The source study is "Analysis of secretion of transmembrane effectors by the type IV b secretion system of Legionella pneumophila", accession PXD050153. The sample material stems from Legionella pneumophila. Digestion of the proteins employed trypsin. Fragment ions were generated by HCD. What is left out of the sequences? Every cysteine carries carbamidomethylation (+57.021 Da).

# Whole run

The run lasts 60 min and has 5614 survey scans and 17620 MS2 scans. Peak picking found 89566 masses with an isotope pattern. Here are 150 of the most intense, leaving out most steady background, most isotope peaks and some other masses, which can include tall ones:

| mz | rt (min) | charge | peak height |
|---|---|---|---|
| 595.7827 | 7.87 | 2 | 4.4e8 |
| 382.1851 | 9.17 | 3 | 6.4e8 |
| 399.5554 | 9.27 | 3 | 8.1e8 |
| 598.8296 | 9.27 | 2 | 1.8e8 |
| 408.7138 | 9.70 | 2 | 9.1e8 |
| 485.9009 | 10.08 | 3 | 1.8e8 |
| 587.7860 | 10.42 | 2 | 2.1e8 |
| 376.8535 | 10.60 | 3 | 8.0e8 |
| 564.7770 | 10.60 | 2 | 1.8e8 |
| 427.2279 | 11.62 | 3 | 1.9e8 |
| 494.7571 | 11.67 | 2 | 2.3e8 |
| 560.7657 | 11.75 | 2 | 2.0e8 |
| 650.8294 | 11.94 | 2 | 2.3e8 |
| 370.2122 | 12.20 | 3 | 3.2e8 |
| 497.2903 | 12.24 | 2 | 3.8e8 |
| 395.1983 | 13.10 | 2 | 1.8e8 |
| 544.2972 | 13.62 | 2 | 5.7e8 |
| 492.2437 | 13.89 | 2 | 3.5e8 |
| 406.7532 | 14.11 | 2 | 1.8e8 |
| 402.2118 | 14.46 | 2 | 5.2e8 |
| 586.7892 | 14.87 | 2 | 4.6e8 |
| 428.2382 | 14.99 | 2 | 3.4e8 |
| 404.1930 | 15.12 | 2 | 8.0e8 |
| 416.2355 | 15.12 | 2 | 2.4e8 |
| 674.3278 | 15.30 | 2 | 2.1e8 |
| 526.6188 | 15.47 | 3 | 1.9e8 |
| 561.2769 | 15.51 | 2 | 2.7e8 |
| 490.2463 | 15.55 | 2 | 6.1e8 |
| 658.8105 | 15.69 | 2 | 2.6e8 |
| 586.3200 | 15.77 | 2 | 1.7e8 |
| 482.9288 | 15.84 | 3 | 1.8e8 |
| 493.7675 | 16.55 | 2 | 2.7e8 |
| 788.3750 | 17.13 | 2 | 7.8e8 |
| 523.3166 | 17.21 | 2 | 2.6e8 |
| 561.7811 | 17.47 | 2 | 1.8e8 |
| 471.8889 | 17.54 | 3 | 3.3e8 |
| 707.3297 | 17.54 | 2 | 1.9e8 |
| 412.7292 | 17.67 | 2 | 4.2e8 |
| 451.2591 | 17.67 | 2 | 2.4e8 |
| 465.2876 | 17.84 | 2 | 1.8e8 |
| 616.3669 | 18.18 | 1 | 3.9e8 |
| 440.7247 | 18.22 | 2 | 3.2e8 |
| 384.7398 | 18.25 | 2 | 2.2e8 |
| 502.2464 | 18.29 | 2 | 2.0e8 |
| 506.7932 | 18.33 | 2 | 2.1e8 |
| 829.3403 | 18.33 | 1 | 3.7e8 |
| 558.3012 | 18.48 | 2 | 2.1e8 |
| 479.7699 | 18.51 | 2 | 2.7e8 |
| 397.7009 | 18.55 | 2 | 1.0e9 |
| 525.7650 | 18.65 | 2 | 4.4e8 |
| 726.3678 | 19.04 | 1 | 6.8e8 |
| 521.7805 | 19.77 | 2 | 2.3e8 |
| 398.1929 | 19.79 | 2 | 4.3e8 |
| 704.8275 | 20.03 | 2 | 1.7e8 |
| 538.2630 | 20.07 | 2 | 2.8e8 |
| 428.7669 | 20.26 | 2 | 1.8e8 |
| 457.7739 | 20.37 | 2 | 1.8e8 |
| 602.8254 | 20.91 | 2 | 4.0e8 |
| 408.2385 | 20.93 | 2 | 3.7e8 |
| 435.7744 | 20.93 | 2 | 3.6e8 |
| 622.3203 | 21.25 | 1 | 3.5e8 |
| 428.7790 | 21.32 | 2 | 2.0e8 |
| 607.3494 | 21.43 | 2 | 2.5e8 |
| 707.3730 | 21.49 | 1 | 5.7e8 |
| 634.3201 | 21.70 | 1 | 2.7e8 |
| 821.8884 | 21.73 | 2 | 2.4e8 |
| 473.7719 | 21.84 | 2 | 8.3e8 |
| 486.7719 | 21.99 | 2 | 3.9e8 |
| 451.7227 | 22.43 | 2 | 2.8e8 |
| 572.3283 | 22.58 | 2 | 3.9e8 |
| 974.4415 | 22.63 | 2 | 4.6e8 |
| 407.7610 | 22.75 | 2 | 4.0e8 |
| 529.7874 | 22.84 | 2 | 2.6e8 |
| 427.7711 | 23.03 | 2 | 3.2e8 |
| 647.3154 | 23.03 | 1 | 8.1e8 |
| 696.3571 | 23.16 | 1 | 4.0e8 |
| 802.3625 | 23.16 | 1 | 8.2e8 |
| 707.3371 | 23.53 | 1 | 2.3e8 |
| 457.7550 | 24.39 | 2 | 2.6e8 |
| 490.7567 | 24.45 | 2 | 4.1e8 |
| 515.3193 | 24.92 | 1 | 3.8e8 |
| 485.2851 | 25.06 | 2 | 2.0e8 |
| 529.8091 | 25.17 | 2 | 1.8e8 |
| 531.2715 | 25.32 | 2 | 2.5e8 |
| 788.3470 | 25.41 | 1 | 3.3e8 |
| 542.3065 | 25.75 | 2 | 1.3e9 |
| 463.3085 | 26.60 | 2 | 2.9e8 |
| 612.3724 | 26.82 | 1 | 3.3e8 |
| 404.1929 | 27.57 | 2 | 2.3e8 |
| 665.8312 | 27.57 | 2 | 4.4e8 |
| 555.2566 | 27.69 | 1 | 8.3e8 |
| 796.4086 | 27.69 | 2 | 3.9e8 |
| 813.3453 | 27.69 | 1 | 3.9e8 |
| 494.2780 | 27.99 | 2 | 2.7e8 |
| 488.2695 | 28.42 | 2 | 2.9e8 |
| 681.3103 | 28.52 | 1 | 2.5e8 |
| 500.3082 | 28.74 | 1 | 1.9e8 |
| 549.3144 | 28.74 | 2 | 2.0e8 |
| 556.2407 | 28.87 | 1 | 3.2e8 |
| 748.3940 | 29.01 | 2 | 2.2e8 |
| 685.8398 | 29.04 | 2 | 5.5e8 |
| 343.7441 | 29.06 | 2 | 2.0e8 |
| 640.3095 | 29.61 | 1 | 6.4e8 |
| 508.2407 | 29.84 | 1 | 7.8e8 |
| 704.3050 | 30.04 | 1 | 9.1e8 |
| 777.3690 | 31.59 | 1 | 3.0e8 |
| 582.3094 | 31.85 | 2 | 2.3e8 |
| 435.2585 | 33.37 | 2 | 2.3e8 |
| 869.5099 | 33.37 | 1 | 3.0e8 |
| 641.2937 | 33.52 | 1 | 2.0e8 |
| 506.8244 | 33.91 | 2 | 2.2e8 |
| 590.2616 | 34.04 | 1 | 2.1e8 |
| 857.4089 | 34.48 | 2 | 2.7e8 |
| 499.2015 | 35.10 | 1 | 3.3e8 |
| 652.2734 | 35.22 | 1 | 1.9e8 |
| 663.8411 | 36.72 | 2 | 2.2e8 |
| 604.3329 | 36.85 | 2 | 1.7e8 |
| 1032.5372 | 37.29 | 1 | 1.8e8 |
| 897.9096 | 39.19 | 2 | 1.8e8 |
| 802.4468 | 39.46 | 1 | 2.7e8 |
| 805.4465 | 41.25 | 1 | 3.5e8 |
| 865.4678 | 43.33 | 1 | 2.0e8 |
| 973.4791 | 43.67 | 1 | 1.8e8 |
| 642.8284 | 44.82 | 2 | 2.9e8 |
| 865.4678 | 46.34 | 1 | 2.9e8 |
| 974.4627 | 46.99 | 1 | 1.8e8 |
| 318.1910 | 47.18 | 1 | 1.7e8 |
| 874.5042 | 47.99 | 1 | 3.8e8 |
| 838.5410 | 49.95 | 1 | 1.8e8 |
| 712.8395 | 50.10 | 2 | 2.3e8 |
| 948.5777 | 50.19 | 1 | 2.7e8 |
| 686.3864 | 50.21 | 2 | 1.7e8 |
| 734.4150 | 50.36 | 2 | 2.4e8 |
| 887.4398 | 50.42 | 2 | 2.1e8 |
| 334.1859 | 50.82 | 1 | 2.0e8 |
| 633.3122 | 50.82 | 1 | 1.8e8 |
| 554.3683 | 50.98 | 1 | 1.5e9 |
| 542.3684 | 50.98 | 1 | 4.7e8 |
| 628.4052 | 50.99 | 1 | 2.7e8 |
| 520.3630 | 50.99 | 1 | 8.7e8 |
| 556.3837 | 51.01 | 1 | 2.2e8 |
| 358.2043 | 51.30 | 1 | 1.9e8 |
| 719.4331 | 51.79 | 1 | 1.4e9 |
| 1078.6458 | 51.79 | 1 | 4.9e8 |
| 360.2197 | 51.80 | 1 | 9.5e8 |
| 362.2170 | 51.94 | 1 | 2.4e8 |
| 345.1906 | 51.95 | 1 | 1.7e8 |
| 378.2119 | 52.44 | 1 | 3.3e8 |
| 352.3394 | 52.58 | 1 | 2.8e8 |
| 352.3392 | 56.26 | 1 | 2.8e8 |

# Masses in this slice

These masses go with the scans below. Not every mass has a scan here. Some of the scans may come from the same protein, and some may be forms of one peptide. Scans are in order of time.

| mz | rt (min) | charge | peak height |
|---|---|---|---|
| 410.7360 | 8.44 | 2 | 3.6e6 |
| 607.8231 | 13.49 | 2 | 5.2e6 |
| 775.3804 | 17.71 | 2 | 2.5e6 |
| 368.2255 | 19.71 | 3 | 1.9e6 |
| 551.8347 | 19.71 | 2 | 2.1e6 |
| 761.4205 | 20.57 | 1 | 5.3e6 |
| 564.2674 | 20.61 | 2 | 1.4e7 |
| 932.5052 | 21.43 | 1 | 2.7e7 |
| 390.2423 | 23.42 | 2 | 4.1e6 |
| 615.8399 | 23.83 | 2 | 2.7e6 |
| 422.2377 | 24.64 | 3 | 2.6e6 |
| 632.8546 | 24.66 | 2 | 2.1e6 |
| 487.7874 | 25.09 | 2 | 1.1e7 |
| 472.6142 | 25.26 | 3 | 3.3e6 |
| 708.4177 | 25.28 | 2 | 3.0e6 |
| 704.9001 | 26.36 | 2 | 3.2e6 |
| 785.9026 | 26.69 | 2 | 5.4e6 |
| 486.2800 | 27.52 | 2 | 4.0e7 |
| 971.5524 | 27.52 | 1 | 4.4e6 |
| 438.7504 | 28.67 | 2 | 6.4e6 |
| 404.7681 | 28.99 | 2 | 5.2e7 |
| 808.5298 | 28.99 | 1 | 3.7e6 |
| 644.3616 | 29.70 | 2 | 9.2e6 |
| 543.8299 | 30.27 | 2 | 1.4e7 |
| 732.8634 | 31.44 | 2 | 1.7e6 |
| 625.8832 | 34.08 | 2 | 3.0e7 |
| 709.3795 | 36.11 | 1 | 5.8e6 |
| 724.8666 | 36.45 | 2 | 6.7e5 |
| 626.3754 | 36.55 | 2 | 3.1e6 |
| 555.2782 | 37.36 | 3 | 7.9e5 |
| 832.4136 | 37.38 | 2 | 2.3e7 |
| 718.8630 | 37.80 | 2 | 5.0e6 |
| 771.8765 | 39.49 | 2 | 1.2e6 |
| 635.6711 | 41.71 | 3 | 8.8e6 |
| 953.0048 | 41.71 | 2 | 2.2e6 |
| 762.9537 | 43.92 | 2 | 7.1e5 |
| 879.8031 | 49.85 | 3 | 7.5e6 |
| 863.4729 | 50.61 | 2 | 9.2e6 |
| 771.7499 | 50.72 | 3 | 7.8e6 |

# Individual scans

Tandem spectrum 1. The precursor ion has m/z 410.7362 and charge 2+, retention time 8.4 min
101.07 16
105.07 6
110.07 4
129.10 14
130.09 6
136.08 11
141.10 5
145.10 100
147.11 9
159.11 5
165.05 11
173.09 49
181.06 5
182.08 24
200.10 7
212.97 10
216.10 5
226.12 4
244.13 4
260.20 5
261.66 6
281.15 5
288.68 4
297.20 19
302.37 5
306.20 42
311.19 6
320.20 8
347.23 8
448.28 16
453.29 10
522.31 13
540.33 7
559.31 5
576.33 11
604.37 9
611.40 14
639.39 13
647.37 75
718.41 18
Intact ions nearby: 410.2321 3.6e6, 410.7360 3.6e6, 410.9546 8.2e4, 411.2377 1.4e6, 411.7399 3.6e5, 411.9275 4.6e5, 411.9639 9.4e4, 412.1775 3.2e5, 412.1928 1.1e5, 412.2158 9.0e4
Likeliest peptide: unassigned

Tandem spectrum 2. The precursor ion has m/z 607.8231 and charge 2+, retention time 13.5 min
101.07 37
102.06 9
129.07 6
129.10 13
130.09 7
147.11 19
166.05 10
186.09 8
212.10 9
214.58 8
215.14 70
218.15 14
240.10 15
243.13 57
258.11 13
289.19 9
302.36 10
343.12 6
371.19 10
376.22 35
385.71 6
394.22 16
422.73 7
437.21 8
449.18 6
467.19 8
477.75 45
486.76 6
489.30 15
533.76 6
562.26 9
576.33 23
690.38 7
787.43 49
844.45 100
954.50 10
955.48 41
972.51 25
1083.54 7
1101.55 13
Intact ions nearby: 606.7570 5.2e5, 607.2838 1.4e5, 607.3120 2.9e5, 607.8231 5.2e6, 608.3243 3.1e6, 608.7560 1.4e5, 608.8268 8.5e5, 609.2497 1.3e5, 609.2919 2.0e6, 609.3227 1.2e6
Likeliest peptide: IEQGPNSLSAAK (confidence 99%)
From: Organic solvent tolerance-like N-terminal domain-containing protein (lpg0837, Q5ZX95)
Annotated peaks:
147.11: y1
218.15: y2
289.19: y3
376.22: y4
489.30: y5
576.33: y6
690.38: y7
787.43: y8
394.22: y8^2
844.45: y9
422.73: y9^2
972.51: y10
486.76: y10^2
1101.55: y11
243.13: b2
371.19: b3
129.10: y1-18
130.09: y1-17
385.71: y8-17^2
954.50: y10-18
955.48: y10-17
477.75: y10-18^2
1083.54: y11-18
215.14: a2
186.09: int(QG)
212.10: int(PN)
240.10: int(EQ-18)
258.11: int(EQ)
101.07: immonium Q
102.06: immonium E

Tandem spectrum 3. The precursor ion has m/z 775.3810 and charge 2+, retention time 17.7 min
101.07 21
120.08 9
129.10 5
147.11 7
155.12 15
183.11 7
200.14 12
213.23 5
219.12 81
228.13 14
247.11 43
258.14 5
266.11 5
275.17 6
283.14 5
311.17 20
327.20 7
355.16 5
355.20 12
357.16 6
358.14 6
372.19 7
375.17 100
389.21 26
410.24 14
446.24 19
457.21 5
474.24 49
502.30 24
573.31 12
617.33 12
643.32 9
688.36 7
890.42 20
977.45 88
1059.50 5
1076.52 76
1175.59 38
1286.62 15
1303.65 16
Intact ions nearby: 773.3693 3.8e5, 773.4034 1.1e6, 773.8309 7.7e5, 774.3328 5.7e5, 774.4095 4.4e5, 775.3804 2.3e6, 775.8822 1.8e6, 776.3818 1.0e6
Likeliest peptide: M[Oxidation]VQVVSDSADLNQK (confidence 99%)
From: Organic solvent tolerance-like N-terminal domain-containing protein (lpg0837, Q5ZX95)
Annotated peaks:
147.11: y1
275.17: y2
389.21: y3
502.30: y4
617.33: y5
688.36: y6
890.42: y8
977.45: y9
1076.52: y10
1175.59: y11
1303.65: y12
247.11: b2
375.17: b3
474.24: b4
573.31: b5
129.10: y1-18
258.14: y2-17
372.19: y3-17
1059.50: y10-17
1286.62: y12-17
183.11: b2-64
311.17: b3-64
357.16: b3-18
358.14: b3-17
410.24: b4-64
457.21: b4-17
219.12: a2
446.24: a4
200.14: int(VQ-28)
228.13: int(VQ)
327.20: int(VQV)
101.07: immonium Q

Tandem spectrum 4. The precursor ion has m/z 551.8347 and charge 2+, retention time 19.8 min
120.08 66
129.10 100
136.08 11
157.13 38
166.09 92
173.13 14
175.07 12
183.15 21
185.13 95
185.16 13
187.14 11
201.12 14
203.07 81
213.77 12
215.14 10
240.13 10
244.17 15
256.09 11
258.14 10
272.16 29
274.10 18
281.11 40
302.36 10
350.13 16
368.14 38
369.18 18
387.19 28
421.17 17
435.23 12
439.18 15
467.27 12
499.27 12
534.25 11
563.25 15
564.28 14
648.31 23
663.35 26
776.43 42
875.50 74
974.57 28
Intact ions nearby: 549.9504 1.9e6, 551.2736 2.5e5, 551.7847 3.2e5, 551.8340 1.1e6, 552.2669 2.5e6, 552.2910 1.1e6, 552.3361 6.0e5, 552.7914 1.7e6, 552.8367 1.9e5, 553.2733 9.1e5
Likeliest peptide: KVVLVEYPR (confidence 99%)
From: DUF502 domain-containing protein (C3928_07430, A0A2S6EZH2)
Annotated peaks:
435.23: y3
564.28: y4
663.35: y5
776.43: y6
875.50: y7
974.57: y8
136.08: immonium Y

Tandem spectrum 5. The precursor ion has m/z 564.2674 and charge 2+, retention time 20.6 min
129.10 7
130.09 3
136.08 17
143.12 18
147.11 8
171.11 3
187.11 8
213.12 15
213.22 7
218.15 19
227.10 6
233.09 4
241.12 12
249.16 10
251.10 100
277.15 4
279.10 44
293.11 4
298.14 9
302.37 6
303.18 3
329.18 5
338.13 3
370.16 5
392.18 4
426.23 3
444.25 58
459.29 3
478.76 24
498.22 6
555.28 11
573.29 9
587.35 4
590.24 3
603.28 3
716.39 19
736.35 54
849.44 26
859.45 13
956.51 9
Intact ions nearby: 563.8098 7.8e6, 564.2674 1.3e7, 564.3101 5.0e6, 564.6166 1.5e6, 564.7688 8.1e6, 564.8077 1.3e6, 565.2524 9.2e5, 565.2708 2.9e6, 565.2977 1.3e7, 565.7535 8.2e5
Likeliest peptide: DYIYEPEAK (confidence 99%)
From: ATP synthase gamma chain (atpG, Q5ZRA0)
Annotated peaks:
147.11: y1
218.15: y2
444.25: y4
573.29: y5
736.35: y6
849.44: y7
279.10: b2
392.18: b3
129.10: y1-18
130.09: y1-17
329.18: y3-18
426.23: y4-18
555.28: y5-18
251.10: a2
227.10: int(EP)
249.16: int(YI-28)
277.15: int(YI)
293.11: int(YE)
298.14: int(PEA)
136.08: immonium Y

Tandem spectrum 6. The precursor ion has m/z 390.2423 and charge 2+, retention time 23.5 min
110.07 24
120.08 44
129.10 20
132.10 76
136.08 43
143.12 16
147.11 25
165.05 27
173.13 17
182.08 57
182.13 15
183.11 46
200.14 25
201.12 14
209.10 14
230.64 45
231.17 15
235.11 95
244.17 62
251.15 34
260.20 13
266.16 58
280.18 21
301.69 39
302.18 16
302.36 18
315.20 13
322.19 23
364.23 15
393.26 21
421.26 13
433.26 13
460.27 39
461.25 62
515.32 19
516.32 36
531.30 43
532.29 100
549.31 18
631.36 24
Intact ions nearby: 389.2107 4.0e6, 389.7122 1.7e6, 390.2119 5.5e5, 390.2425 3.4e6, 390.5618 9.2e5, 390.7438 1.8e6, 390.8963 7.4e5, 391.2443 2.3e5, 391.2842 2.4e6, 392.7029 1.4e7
Likeliest peptide: no peptide assigned

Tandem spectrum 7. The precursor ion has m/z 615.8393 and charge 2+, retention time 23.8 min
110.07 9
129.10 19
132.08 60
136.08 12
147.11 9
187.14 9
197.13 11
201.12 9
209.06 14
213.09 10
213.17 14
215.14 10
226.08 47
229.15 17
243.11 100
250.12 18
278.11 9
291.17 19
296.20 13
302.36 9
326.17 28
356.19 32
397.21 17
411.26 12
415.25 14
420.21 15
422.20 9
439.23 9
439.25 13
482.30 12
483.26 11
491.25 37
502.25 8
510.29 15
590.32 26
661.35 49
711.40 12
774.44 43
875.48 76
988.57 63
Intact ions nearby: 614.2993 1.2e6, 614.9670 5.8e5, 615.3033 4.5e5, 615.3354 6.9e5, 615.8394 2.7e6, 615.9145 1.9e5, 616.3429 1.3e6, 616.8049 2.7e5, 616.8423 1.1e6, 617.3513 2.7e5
Likeliest peptide: NQLTLAVAEGSK (confidence 99%)
From: Organic solvent tolerance-like N-terminal domain-containing protein (lpg0837, Q5ZX95)
Annotated peaks:
147.11: y1
291.17: y3
420.21: y4
491.25: y5
590.32: y6
661.35: y7
774.44: y8
875.48: y9
988.57: y10
243.11: b2
356.19: b3
129.10: y1-18
226.08: b2-17
439.23: b4-18
187.14: int(LT-28)
197.13: int(LT-18)
215.14: int(LT)

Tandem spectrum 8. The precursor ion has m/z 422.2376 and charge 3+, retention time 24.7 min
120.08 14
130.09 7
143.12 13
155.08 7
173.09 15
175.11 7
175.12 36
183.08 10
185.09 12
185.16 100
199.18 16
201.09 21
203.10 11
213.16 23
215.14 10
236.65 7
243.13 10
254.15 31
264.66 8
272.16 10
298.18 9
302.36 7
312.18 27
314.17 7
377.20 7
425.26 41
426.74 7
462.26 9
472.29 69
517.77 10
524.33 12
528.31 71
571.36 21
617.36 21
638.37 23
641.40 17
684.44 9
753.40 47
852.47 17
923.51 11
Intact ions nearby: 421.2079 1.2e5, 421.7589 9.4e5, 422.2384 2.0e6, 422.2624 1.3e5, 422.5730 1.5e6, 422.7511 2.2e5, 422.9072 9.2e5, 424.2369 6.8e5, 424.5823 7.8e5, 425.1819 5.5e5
Likeliest peptide: VIEAVDNVLHR (confidence 99%)
From: Glutamate-1-semialdehyde 2,1-aminomutase (hemL, Q5ZVA6)
Annotated peaks:
175.12: y1
312.18: y2
425.26: y3
524.33: y4
638.37: y5
753.40: y6
377.20: y6^2
852.47: y7
426.74: y7^2
923.51: y8
462.26: y8^2
213.16: b2
517.77: y9-18^2
185.16: a2
173.09: int(EA-28)
183.08: int(EA-18)
201.09: int(EA)
215.14: int(IE-28)
243.13: int(IE)
314.17: int(IEA)

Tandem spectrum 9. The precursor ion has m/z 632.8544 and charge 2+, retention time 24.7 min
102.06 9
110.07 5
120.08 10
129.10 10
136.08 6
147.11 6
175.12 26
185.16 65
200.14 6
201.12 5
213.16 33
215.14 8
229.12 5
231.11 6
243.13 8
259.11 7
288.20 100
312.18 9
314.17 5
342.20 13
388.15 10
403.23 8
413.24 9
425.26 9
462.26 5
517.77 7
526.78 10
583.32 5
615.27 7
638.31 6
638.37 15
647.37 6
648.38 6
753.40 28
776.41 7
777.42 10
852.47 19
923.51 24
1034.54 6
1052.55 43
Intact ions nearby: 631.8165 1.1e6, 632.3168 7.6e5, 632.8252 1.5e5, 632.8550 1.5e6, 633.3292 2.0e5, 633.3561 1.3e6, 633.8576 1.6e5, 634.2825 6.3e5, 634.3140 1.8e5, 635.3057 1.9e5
Same neutral mass as scan 8, at another charge and at about the same time. Shared peaks include that scan's y1, y2, y3, y5, y6, y7, y8 and y8^2.
Likeliest peptide: VIEAVDNVLHR (confidence 99%)
From: Glutamate-1-semialdehyde 2,1-aminomutase (hemL, Q5ZVA6)
Annotated peaks:
175.12: y1
312.18: y2
425.26: y3
638.37: y5
753.40: y6
852.47: y7
923.51: y8
462.26: y8^2
1052.55: y9
526.78: y9^2
583.32: y10^2
213.16: b2
342.20: b3
413.24: b4
1034.54: y9-18
517.77: y9-18^2
185.16: a2
215.14: int(IE-28)
243.13: int(IE)
314.17: int(IEA)
102.06: immonium E
110.07: immonium H

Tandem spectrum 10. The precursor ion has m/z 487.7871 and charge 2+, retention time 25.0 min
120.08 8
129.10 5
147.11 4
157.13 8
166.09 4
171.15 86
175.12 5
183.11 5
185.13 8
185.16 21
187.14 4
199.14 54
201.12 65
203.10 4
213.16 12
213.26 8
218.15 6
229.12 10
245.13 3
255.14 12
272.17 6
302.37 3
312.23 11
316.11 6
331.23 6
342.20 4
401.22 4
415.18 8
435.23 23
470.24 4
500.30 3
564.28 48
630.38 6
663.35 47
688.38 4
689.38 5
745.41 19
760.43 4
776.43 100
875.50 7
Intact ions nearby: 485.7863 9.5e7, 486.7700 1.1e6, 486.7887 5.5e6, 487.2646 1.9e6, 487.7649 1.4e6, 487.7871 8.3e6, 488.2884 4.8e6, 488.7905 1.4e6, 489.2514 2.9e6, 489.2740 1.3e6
Compared with scan 4, the neutral mass is about 128.10 Da lighter. Recurring here: scan 4's y3, y4, y5, y6 and y7.
Likeliest peptide: VVLVEYPR (confidence 99%)
From: DUF502 domain-containing protein (C3928_07430, A0A2S6EZH2)
Annotated peaks:
175.12: y1
272.17: y2
435.23: y3
564.28: y4
663.35: y5
776.43: y6
875.50: y7
199.14: b2
312.23: b3
255.14: y2-17
171.15: a2
185.16: int(VL-28)
201.12: int(VE-28)
213.16: int(VL)
229.12: int(VE)
342.20: int(LVE)

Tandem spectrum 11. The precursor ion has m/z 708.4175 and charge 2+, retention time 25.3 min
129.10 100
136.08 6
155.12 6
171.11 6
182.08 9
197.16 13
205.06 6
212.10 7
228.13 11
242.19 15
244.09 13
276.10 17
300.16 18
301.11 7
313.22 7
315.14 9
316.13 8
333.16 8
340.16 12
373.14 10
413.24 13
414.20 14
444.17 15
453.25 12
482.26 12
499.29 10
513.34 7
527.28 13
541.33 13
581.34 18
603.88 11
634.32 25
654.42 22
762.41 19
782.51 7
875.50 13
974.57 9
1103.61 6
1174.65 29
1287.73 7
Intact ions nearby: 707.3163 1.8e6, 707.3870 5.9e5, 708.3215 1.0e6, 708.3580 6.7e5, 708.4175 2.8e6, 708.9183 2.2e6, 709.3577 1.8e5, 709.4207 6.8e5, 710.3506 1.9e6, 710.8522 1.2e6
Likeliest peptide: KIAEVIKPNQLY (confidence 99%)
From: Large ribosomal subunit protein uL1 (rplA, Q5ZYQ3)
Annotated peaks:
182.08: y1
634.32: y5
762.41: y6
875.50: y7
974.57: y8
1103.61: y9
1174.65: y10
1287.73: y11
242.19: b2
313.22: b3
541.33: b5
654.42: b6
782.51: b7
513.34: a5
300.16: int(AEV)
340.16: int(PNQ)
413.24: int(IAEV)
453.25: int(PNQL)
136.08: immonium Y

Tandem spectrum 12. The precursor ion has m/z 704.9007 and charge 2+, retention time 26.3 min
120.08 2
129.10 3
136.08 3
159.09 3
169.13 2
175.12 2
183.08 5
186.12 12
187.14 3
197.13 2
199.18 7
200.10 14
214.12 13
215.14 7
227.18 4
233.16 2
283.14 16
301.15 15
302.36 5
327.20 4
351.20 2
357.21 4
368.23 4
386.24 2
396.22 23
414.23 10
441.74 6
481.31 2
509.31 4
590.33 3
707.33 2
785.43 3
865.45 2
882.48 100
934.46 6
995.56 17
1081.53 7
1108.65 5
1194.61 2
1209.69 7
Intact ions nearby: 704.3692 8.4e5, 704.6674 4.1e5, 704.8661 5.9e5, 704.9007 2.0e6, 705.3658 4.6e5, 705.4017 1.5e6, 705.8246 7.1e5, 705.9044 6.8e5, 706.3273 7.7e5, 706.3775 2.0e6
Likeliest peptide: AQTIIPGGVNSPVR (confidence 90%)
From: Glutamate-1-semialdehyde 2,1-aminomutase (hemL, Q5ZVA6)
Annotated peaks:
175.12: y1
785.43: y8
882.48: y9
441.74: y9^2
995.56: y10
1108.65: y11
1209.69: y12
200.10: b2
301.15: b3
414.23: b4
865.45: y9-17
183.08: b2-17
283.14: b3-18
396.22: b4-18
509.31: b5-18
386.24: a4
169.13: int(PV-28)
186.12: int(VN-28)
187.14: int(TI-28)
197.13: int(PV)
199.18: int(II-28)
214.12: int(VN)
215.14: int(TI)
227.18: int(II)

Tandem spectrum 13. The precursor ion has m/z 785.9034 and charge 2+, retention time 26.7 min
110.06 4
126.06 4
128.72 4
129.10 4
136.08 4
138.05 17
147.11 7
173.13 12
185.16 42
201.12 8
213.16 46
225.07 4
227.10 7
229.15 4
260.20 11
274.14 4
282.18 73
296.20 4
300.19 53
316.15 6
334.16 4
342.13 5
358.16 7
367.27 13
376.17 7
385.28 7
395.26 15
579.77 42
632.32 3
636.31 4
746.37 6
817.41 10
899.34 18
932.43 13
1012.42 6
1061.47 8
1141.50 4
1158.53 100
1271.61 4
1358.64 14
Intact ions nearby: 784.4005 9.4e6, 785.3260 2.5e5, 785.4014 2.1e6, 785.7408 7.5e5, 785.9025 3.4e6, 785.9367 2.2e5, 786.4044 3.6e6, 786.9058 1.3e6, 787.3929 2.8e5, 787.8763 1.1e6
Likeliest peptide: VLSLPEDANQEDIK (confidence 99%)
From: Hsp20/alpha crystallin family protein (C3928_11180, A0A2S6EWT1)
Annotated peaks:
147.11: y1
260.20: y2
632.32: y5
746.37: y6
817.41: y7
932.43: y8
1061.47: y9
1158.53: y10
579.77: y10^2
1271.61: y11
636.31: y11^2
1358.64: y12
213.16: b2
300.19: b3
129.10: y1-18
1141.50: y10-17
282.18: b3-18
395.26: b4-18
185.16: a2
173.13: int(LS-28)
201.12: int(LS)
227.10: int(PE)
342.13: int(PED)
358.16: int(EDI)

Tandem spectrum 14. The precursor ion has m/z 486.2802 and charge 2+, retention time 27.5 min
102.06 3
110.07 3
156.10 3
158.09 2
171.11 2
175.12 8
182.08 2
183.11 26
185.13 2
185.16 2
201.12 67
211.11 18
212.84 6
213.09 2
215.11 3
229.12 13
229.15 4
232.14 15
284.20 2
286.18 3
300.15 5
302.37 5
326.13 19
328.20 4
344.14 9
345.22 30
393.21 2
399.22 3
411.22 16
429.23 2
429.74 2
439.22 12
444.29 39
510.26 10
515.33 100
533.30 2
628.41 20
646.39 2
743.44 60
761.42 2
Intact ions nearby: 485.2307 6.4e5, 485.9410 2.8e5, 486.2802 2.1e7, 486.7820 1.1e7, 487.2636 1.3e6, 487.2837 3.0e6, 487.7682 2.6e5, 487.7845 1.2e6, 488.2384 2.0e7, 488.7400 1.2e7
Likeliest peptide: EVDIAVIGR (confidence 99%)
From: ATP synthase gamma chain (atpG, Q5ZRA0)
Annotated peaks:
175.12: y1
232.14: y2
345.22: y3
444.29: y4
515.33: y5
628.41: y6
743.44: y7
229.12: b2
344.14: b3
158.09: y1-17
215.11: y2-17
328.20: y3-17
211.11: b2-18
326.13: b3-18
439.22: b4-18
510.26: b5-18
102.06: a1
201.12: a2
171.11: int(AV)
185.13: int(IA)
284.20: int(IAV)
300.15: int(DIA)
399.22: int(VDIA)

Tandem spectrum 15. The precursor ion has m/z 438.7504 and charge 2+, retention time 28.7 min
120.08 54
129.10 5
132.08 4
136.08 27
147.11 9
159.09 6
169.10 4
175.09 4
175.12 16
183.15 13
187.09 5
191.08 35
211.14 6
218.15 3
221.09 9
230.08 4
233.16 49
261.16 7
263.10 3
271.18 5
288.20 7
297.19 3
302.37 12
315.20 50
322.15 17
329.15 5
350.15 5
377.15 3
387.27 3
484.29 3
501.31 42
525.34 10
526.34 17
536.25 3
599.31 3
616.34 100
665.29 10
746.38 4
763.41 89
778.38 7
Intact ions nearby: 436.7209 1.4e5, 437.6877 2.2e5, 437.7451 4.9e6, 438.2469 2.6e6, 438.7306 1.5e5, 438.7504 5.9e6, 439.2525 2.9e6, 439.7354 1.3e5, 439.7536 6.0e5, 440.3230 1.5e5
Likeliest peptide: IFDNVLR (confidence 99%)
From: Hsp20/alpha crystallin family protein (C3928_11180, A0A2S6EWT1)
Annotated peaks:
175.12: y1
288.20: y2
387.27: y3
501.31: y4
616.34: y5
763.41: y6
261.16: b2
271.18: y2-17
484.29: y4-17
599.31: y5-17
746.38: y6-17
233.16: a2
230.08: int(DN)
263.10: int(FD)
329.15: int(DNV)
377.15: int(FDN)
120.08: immonium F

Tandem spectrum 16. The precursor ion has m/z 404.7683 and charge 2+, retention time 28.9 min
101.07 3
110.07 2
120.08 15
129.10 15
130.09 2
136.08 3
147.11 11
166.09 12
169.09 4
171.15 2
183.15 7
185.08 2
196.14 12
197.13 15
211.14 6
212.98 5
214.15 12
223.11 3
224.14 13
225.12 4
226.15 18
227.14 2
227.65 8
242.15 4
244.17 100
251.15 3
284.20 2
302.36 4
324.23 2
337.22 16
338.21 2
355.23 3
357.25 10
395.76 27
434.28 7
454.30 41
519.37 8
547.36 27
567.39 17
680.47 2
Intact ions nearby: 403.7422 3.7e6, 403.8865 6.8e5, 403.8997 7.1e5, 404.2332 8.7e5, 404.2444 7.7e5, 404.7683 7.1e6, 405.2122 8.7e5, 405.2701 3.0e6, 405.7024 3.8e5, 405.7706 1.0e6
Likeliest peptide: QLLPLPK (confidence 99%)
From: ATP synthase gamma chain (atpG, Q5ZRA0)
Annotated peaks:
147.11: y1
244.17: y2
357.25: y3
454.30: y4
227.65: y4^2
567.39: y5
284.20: y5^2
680.47: y6
242.15: b2
355.23: b3
129.10: y1-18
130.09: y1-17
226.15: y2-18
227.14: y2-17
224.14: b2-18
225.12: b2-17
337.22: b3-18
338.21: b3-17
434.28: b4-18
547.36: b5-18
101.07: a1
214.15: a2
395.76: prec-18^2
183.15: int(LP-28)
211.14: int(LP)
324.23: int(LLP)

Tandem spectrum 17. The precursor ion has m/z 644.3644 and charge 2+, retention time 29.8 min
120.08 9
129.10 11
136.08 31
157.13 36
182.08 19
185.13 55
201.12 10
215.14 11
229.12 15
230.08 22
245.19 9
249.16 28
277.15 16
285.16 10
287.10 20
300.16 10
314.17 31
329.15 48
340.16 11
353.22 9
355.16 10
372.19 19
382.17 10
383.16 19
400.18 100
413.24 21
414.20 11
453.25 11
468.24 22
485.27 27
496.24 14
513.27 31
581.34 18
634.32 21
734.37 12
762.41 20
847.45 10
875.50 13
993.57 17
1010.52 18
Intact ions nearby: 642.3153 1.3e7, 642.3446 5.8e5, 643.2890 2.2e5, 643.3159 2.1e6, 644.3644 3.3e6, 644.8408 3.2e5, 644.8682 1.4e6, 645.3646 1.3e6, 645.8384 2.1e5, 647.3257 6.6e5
Relative to scan 11, the neutral mass is about 128.11 Da lighter. Shared peaks include that scan's y1, y5, y6 and y7. Moved by the same mass: that scan's b5 to 413.24 (b4 here).
Likeliest peptide: IAEVIKPNQLY (confidence 90%)
From: Large ribosomal subunit protein uL1 (rplA, Q5ZYQ3)
Annotated peaks:
182.08: y1
634.32: y5
762.41: y6
875.50: y7
185.13: b2
314.17: b3
413.24: b4
993.57: b9
277.15: y2-18
157.13: a2
300.16: int(AEV)
340.16: int(PNQ)
453.25: int(PNQL)
136.08: immonium Y

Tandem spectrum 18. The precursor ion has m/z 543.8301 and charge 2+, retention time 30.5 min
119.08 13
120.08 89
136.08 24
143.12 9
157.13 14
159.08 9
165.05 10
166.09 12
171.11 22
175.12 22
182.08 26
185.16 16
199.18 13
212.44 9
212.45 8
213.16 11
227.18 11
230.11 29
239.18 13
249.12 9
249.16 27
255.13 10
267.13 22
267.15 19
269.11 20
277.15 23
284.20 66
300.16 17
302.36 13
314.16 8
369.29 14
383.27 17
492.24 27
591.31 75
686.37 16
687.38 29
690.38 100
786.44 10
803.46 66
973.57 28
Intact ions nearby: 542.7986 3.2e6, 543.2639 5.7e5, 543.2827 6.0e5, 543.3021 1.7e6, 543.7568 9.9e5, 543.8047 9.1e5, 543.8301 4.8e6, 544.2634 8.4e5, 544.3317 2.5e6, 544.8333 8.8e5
Likeliest peptide: IGIIVVTTDR (confidence 99%)
From: ATP synthase gamma chain (atpG, Q5ZRA0)
Annotated peaks:
175.12: y1
492.24: y4
591.31: y5
690.38: y6
803.46: y7
973.57: y9
171.11: b2
284.20: b3
786.44: y7-17
143.12: a2
185.16: int(IV-28)
199.18: int(II-28)
213.16: int(IV)
227.18: int(II)
383.27: int(GIIV)

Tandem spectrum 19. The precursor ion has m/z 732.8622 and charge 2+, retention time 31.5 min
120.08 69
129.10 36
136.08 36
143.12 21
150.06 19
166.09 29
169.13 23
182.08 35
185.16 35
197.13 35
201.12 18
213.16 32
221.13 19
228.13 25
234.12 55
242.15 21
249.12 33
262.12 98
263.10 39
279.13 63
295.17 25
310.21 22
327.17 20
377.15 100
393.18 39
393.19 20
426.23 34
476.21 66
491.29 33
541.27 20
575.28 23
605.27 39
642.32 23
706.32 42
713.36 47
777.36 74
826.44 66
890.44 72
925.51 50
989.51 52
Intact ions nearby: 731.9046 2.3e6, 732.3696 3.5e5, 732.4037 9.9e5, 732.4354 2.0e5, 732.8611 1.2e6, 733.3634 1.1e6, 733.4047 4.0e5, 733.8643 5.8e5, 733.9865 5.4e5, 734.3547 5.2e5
Likeliest peptide: NFDVVIATPDAM[Oxidation]R (confidence 99%)
From: Large ribosomal subunit protein uL1 (rplA, Q5ZYQ3)
Annotated peaks:
393.19: y3
605.27: y5
706.32: y6
777.36: y7
890.44: y8
989.51: y9
262.12: b2
377.15: b3
476.21: b4
575.28: b5
541.27: y5-64
642.32: y6-64
713.36: y7-64
826.44: y8-64
925.51: y9-64
234.12: a2
185.16: int(VI-28)
213.16: int(VI)
263.10: int(FD)
120.08: immonium F

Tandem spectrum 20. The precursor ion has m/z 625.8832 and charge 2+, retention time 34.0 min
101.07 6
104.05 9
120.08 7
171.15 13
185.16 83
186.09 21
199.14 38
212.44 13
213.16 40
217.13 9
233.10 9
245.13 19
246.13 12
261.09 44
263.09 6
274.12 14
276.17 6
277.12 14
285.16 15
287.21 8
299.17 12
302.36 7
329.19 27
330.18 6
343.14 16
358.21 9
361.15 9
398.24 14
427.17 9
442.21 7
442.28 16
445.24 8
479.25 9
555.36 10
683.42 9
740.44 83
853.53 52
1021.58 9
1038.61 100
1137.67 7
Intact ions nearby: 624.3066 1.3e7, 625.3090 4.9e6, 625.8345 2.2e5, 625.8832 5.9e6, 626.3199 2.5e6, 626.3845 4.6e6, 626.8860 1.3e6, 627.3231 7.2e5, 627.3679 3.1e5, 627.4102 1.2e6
Likeliest peptide: IVGQLGQILGPR (confidence 99%)
From: Large ribosomal subunit protein uL1 (rplA, Q5ZYQ3)
Annotated peaks:
329.19: y3
442.28: y4
555.36: y5
683.42: y6
740.44: y7
853.53: y8
1038.61: y10
1137.67: y11
213.16: b2
398.24: b4
1021.58: y10-17
185.16: a2
186.09: int(GQ)
285.16: int(VGQ)
299.17: int(GQL)
101.07: immonium Q

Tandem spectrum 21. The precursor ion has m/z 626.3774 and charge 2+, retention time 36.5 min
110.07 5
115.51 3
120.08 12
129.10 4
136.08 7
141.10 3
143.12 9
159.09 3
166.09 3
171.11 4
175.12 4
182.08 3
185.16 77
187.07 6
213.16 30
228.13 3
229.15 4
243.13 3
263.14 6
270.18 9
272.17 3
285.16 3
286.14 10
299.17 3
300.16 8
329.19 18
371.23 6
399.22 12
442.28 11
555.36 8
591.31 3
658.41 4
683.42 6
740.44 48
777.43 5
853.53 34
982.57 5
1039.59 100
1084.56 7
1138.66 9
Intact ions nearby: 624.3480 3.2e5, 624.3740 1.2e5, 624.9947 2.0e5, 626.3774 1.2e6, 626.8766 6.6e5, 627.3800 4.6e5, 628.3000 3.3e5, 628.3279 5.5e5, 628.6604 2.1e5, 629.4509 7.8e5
Compared with scan 20, this peptide measures about 0.99 Da heavier. Recurring here: scan 20's b2, y3, y4, y5, y6, y7 and y8. Moved by the same mass: scan 20's b4 to 399.22, y10 to 1039.59, y11 to 1138.66.
Likeliest peptide: IVGQ[Deamidated]LGQILGPR (confidence 99%)
From: Large ribosomal subunit protein uL1 (rplA, Q5ZYQ3)
Annotated peaks:
175.12: y1
272.17: y2
329.19: y3
442.28: y4
555.36: y5
683.42: y6
740.44: y7
853.53: y8
982.57: y9
1039.59: y10
1138.66: y11
213.16: b2
270.18: b3
399.22: b4
185.16: a2
371.23: a4
143.12: int(LG-28)
171.11: int(LG)
187.07: int(GQ[Deamidated])
243.13: int(Q[Deamidated]L)
286.14: int(VGQ[Deamidated])
299.17: int(LGQ)
300.16: int(GQ[Deamidated]L)

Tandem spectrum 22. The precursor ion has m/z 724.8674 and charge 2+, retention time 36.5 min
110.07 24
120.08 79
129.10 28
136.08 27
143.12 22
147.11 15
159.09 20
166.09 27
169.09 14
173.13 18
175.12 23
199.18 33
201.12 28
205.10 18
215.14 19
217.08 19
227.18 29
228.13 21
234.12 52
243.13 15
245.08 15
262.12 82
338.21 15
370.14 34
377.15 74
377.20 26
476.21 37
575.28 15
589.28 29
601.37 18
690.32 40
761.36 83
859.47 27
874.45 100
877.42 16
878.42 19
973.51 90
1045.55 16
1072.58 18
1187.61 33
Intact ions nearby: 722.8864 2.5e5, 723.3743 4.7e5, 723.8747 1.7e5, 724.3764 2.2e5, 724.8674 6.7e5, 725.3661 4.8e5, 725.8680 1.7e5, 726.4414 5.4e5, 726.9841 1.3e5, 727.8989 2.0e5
Against scan 19, this peptide measures about 15.99 Da lighter. The peaks in common include scan 19's b2, b3, b4 and b5. Shifted by that mass: scan 19's y3 to 377.20, y5 to 589.28, y6 to 690.32, y7 to 761.36, y8 to 874.45.
Likeliest peptide: NFDVVIATPDAMR (confidence 99%)
From: Large ribosomal subunit protein uL1 (rplA, Q5ZYQ3)
Annotated peaks:
175.12: y1
377.20: y3
589.28: y5
690.32: y6
761.36: y7
874.45: y8
973.51: y9
1072.58: y10
1187.61: y11
262.12: b2
377.15: b3
476.21: b4
575.28: b5
234.12: a2
120.08: immonium F

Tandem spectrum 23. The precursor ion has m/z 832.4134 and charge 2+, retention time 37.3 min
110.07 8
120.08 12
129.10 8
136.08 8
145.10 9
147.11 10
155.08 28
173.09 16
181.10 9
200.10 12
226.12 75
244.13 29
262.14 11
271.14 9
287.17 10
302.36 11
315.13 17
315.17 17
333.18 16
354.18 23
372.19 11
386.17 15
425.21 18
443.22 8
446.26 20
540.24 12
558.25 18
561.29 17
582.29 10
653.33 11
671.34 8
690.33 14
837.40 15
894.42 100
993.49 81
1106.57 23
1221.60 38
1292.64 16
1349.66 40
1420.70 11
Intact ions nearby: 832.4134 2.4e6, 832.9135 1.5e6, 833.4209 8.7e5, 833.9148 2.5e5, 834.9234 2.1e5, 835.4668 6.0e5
Likeliest peptide: ATAAGADIVGFEDLADK (confidence 99%)
From: Large ribosomal subunit protein uL1 (rplA, Q5ZYQ3)
Annotated peaks:
147.11: y1
262.14: y2
333.18: y3
446.26: y4
561.29: y5
690.33: y6
837.40: y7
894.42: y8
993.49: y9
1106.57: y10
1221.60: y11
1292.64: y12
1349.66: y13
1420.70: y14
173.09: b2
244.13: b3
315.17: b4
372.19: b5
443.22: b6
558.25: b7
671.34: b8
129.10: y1-18
155.08: b2-18
226.12: b3-18
354.18: b5-18
425.21: b6-18
540.24: b7-18
653.33: b8-18
145.10: a2
287.17: a4
200.10: int(AAG)
271.14: int(AAGA)
315.13: int(AGAD)
120.08: immonium F

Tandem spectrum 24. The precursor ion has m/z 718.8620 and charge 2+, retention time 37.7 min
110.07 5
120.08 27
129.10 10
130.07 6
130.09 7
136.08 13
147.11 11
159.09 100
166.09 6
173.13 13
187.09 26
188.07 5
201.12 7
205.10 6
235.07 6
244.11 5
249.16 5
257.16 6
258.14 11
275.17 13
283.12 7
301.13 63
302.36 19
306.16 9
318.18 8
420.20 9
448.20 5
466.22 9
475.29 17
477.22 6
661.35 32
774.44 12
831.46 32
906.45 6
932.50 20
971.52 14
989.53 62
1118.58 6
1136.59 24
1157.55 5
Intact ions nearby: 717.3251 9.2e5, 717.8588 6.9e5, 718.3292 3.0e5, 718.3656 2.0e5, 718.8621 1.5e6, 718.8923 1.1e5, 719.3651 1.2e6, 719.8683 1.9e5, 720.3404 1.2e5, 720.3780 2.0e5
Likeliest peptide: GGWFGTGLGESIQK (confidence 99%)
From: Probable peptidoglycan glycosyltransferase FtsW (ftsW, Q5ZSA4)
Annotated peaks:
147.11: y1
275.17: y2
475.29: y4
661.35: y6
774.44: y7
831.46: y8
932.50: y9
989.53: y10
1136.59: y11
301.13: b3
448.20: b4
129.10: y1-18
130.09: y1-17
257.16: y2-18
258.14: y2-17
971.52: y10-18
1118.58: y11-18
283.12: b3-18
420.20: a4
173.13: int(SI-28)
201.12: int(SI)
205.10: int(FG)
244.11: int(GW)
120.08: immonium F
159.09: immonium W

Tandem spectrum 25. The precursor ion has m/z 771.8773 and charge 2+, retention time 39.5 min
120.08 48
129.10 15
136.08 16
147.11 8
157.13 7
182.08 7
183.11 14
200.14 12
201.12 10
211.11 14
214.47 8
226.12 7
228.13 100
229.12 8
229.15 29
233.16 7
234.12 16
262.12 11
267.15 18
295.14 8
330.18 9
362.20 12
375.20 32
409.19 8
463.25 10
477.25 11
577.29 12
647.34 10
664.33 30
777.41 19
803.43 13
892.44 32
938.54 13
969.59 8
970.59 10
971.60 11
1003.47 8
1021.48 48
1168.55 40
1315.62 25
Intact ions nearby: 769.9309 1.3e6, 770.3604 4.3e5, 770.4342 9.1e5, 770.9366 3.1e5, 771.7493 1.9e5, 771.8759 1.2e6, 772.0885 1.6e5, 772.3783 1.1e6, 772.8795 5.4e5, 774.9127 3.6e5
Likeliest peptide: INFFEDLSNTTNK (confidence 99%)
From: Glutamate-1-semialdehyde 2,1-aminomutase (hemL, Q5ZVA6)
Annotated peaks:
147.11: y1
362.20: y3
463.25: y4
577.29: y5
664.33: y6
777.41: y7
892.44: y8
1021.48: y9
1168.55: y10
1315.62: y11
228.13: b2
375.20: b3
129.10: y1-18
1003.47: y9-18
211.11: b2-17
200.14: a2
183.11: int(LS-18)
201.12: int(LS)
229.12: int(DL)
234.12: int(NF-28)
262.12: int(NF)
267.15: int(FF-28)
295.14: int(FF)
409.19: int(NFF)
120.08: immonium F

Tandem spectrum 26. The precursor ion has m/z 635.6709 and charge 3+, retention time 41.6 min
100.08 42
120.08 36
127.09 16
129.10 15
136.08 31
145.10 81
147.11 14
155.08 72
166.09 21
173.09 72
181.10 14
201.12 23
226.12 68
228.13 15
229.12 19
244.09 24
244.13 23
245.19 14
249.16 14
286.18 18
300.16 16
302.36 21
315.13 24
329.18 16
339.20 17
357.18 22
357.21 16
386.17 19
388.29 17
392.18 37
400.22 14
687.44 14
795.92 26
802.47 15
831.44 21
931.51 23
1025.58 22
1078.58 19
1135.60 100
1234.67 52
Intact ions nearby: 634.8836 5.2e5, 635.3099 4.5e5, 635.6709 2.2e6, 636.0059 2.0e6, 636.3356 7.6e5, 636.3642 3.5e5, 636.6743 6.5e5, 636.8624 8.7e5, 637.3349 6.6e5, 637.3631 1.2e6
Against scan 23, the neutral mass is about 241.18 Da heavier. Recurring here: that scan's b2, b3 and y1. Shifted by that mass: scan 23's y4 to 687.44 (y6 here), y5 to 802.47 (y7 here), y6 to 931.51 (y8 here), y7 to 1078.58 (y9 here), y8 to 1135.60 (y10 here).
Likeliest peptide: ATAAGADIVGFEDLADKIK (confidence 99%)
From: Large ribosomal subunit protein uL1 (rplA, Q5ZYQ3)
Annotated peaks:
147.11: y1
388.29: y3
687.44: y6
802.47: y7
931.51: y8
1078.58: y9
1135.60: y10
1234.67: y11
795.92: y15^2
831.44: y16^2
173.09: b2
244.13: b3
129.10: y1-18
155.08: b2-18
226.12: b3-18
145.10: a2
201.12: int(DI-28)
229.12: int(DI)
244.09: int(GAD)
300.16: int(ADI)
315.13: int(AGAD)
357.18: int(GADI)
357.21: int(DKI)
120.08: immonium F

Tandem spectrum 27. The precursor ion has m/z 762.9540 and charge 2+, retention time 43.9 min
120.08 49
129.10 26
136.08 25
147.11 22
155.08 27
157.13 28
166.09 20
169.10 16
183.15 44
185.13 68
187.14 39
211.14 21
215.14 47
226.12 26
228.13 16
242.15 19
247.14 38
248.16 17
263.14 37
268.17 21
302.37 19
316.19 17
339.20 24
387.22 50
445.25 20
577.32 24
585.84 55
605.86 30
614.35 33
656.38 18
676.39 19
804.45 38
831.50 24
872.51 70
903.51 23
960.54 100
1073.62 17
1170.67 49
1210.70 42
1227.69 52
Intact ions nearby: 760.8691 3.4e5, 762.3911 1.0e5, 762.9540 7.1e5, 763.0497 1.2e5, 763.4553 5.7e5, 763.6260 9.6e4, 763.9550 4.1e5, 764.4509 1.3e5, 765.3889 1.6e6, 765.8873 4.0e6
Likeliest peptide: LALGPIGVQVSELTK (confidence 50%) or LAIGPIGVQVSELTK (confidence 50%)
These differ only by I and L, which have the same mass.
From: Probable peptidoglycan glycosyltransferase FtsW (ftsW, Q5ZSA4)
Annotated peaks, assuming the first:
147.11: y1
248.16: y2
577.32: y5
676.39: y6
804.45: y7
903.51: y8
960.54: y9
1073.62: y10
1170.67: y11
585.84: y11^2
1227.69: y12
614.35: y12^2
185.13: b2
129.10: y1-18
157.13: a2
155.08: int(GP)
183.15: int(PI-28)
187.14: int(LT-28)
211.14: int(PI)
215.14: int(LT)
228.13: int(VQ)
242.15: int(ALG)
268.17: int(LGP)
339.20: int(ALGP)

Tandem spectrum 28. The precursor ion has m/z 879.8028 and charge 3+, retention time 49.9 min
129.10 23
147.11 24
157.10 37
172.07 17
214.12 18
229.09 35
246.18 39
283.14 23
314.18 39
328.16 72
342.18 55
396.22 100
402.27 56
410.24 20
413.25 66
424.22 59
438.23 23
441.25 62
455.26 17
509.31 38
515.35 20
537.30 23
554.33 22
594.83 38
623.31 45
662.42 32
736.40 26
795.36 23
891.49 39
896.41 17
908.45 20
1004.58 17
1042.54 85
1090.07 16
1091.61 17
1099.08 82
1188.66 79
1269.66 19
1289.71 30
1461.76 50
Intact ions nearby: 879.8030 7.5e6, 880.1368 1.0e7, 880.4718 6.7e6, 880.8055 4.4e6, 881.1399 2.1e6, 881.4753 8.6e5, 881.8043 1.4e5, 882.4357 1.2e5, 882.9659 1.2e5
Likeliest peptide: VGGNILGSIDHLGDTPSINDFIGVVK (confidence 99%)
From: ATP synthase gamma chain (atpG, Q5ZRA0)
Annotated peaks:
147.11: y1
246.18: y2
402.27: y4
515.35: y5
662.42: y6
891.49: y8
1004.58: y9
1091.61: y10
1188.66: y11
594.83: y11^2
1289.71: y12
1461.76: y14
1042.54: y20^2
1099.08: y21^2
1269.66: y25^2
157.10: b2
214.12: b3
328.16: b4
441.25: b5
554.33: b6
1090.07: y21-18^2
424.22: b5-17
537.30: b6-17
129.10: a2
413.25: a5
172.07: int(GN)
229.09: int(GGN)
342.18: int(GGNI)

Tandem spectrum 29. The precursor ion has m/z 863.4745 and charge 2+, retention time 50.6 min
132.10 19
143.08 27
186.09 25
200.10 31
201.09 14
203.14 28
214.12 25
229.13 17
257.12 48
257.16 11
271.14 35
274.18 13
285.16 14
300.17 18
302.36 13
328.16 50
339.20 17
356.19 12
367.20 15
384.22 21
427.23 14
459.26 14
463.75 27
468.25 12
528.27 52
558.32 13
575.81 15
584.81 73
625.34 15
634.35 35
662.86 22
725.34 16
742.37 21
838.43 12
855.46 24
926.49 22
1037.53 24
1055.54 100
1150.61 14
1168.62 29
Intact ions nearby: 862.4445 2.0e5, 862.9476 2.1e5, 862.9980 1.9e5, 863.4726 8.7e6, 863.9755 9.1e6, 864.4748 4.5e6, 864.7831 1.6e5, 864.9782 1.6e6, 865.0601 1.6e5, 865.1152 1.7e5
Likeliest peptide: QAAITQELAEIVGGAAAL (confidence 99%)
From: ATP synthase gamma chain (atpG, Q5ZRA0)
Annotated peaks:
132.10: y1
203.14: y2
274.18: y3
459.26: y6
558.32: y7
200.10: b2
271.14: b3
384.22: b4
742.37: b7
855.46: b8
926.49: b9
1055.54: b10
1168.62: b11
367.20: b4-17
468.25: b5-17
725.34: b7-17
838.43: b8-17
1037.53: b10-18
1150.61: b11-18
143.08: int(AA)
186.09: int(GGA)
201.09: int(AE)
214.12: int(VGG)
257.12: int(GGAA)
285.16: int(VGGA)

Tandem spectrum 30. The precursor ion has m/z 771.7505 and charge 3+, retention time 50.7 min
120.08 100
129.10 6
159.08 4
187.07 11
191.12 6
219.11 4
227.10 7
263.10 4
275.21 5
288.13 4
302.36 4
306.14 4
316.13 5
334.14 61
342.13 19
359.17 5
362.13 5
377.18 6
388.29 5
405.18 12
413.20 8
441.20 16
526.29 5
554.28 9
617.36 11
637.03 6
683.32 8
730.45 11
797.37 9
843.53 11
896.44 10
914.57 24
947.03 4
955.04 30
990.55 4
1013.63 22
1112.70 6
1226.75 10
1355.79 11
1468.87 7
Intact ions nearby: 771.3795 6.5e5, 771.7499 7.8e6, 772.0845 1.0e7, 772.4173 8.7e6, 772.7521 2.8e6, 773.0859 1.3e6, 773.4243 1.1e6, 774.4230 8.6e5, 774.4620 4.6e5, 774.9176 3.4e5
Likeliest peptide: ADFAPEDVLENVVALINDLKK (confidence 99%)
From: Large ribosomal subunit protein uL1 (rplA, Q5ZYQ3)
Annotated peaks:
275.21: y2
388.29: y3
617.36: y5
730.45: y6
843.53: y7
914.57: y8
1013.63: y9
1112.70: y10
1226.75: y11
1355.79: y12
1468.87: y13
955.04: y17^2
990.55: y18^2
187.07: b2
334.14: b3
405.18: b4
129.10: y1-18
316.13: b3-18
159.08: a2
306.14: a3
377.18: a4
191.12: int(FA-28)
219.11: int(FA)
227.10: int(PE)
263.10: int(DF)
342.13: int(PED)
441.20: int(PEDV)
554.28: int(PEDVL)
683.32: int(PEDVLE)
120.08: immonium F

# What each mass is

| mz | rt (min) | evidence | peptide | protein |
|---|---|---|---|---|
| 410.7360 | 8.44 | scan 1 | unlabelled | - |
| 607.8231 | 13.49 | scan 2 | IEQGPNSLSAAK | Organic solvent tolerance-like N-terminal domain-containing protein (Q5ZX95) |
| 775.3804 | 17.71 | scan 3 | M[Oxidation]VQVVSDSADLNQK | Organic solvent tolerance-like N-terminal domain-containing protein (Q5ZX95) |
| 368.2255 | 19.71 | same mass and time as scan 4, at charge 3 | KVVLVEYPR | DUF502 domain-containing protein (A0A2S6EZH2) |
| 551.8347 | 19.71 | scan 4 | KVVLVEYPR | DUF502 domain-containing protein (A0A2S6EZH2) |
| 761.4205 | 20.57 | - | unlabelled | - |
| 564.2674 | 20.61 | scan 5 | DYIYEPEAK | atpG |
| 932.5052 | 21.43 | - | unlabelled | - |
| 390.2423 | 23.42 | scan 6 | unlabelled | - |
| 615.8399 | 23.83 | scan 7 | NQLTLAVAEGSK | Organic solvent tolerance-like N-terminal domain-containing protein (Q5ZX95) |
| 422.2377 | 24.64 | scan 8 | VIEAVDNVLHR | hemL |
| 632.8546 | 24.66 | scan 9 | VIEAVDNVLHR | hemL |
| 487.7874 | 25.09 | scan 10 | VVLVEYPR | DUF502 domain-containing protein (A0A2S6EZH2) |
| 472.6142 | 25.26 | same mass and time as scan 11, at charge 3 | KIAEVIKPNQLY | rplA |
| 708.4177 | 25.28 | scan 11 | KIAEVIKPNQLY | rplA |
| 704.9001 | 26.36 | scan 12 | AQTIIPGGVNSPVR | hemL |
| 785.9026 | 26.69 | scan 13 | VLSLPEDANQEDIK | Hsp20/alpha crystallin family protein (A0A2S6EWT1) |
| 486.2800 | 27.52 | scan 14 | EVDIAVIGR | atpG |
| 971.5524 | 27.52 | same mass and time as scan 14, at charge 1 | EVDIAVIGR | atpG |
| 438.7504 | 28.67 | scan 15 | IFDNVLR | Hsp20/alpha crystallin family protein (A0A2S6EWT1) |
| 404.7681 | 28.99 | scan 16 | QLLPLPK | atpG |
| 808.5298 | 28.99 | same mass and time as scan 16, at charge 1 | QLLPLPK | atpG |
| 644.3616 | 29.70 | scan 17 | IAEVIKPNQLY | rplA |
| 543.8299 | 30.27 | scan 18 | IGIIVVTTDR | atpG |
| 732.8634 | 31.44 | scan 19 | NFDVVIATPDAM[Oxidation]R | rplA |
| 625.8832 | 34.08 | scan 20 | IVGQLGQILGPR | rplA |
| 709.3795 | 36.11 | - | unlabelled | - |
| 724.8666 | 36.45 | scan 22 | NFDVVIATPDAMR | rplA |
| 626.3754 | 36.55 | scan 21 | IVGQ[Deamidated]LGQILGPR | rplA |
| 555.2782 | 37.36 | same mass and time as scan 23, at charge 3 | ATAAGADIVGFEDLADK | rplA |
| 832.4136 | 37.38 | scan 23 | ATAAGADIVGFEDLADK | rplA |
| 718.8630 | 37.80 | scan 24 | GGWFGTGLGESIQK | ftsW |
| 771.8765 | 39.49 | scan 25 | INFFEDLSNTTNK | hemL |
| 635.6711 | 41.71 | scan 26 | ATAAGADIVGFEDLADKIK | rplA |
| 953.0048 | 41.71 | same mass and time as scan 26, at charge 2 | ATAAGADIVGFEDLADKIK | rplA |
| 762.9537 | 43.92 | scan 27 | LALGPIGVQVSELTK (I or L uncertain) | ftsW |
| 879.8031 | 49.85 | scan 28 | VGGNILGSIDHLGDTPSINDFIGVVK | atpG |
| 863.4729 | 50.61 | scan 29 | QAAITQELAEIVGGAAAL | atpG |
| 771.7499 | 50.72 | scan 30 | ADFAPEDVLENVVALINDLKK | rplA |

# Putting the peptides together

- Scans 2, 3 and 7: 3 peptides of Organic solvent tolerance-like N-terminal domain-containing protein (lpg0837, Q5ZX95). These scans cover residues 31-44, 76-87 and 128-139 of its 169 residues.
- Scans 4 and 10: 2 peptides of DUF502 domain-containing protein (C3928_07430, A0A2S6EZH2). These scans cover residues 120-128 of its 209 residues.
- Scans 5, 14, 16, 18, 28 and 29: 6 peptides of ATP synthase gamma chain (atpG, Q5ZRA0). These scans cover residues 76-85, 112-120, 129-154, 187-193, 206-214 and 271-288 of its 288 residues.
- Scans 8, 9, 12 and 25: 3 peptides of Glutamate-1-semialdehyde 2,1-aminomutase (hemL, Q5ZVA6). These scans cover residues 11-24, 71-81 and 318-330 of its 429 residues.
- Scans 11, 17, 19, 20, 21, 22, 23, 26 and 30: 7 peptides of Large ribosomal subunit protein uL1 (rplA, Q5ZYQ3). These scans cover residues 10-21, 87-105, 110-134 and 178-198 of its 231 residues.
- Scans 13 and 15: 2 peptides of Hsp20/alpha crystallin family protein (C3928_11180, A0A2S6EWT1). These scans cover residues 51-57 and 145-158 of its 189 residues.
- Scans 24 and 27: 2 peptides of Probable peptidoglycan glycosyltransferase FtsW (ftsW, Q5ZSA4). These scans cover residues 120-134 and 255-268 of its 394 residues.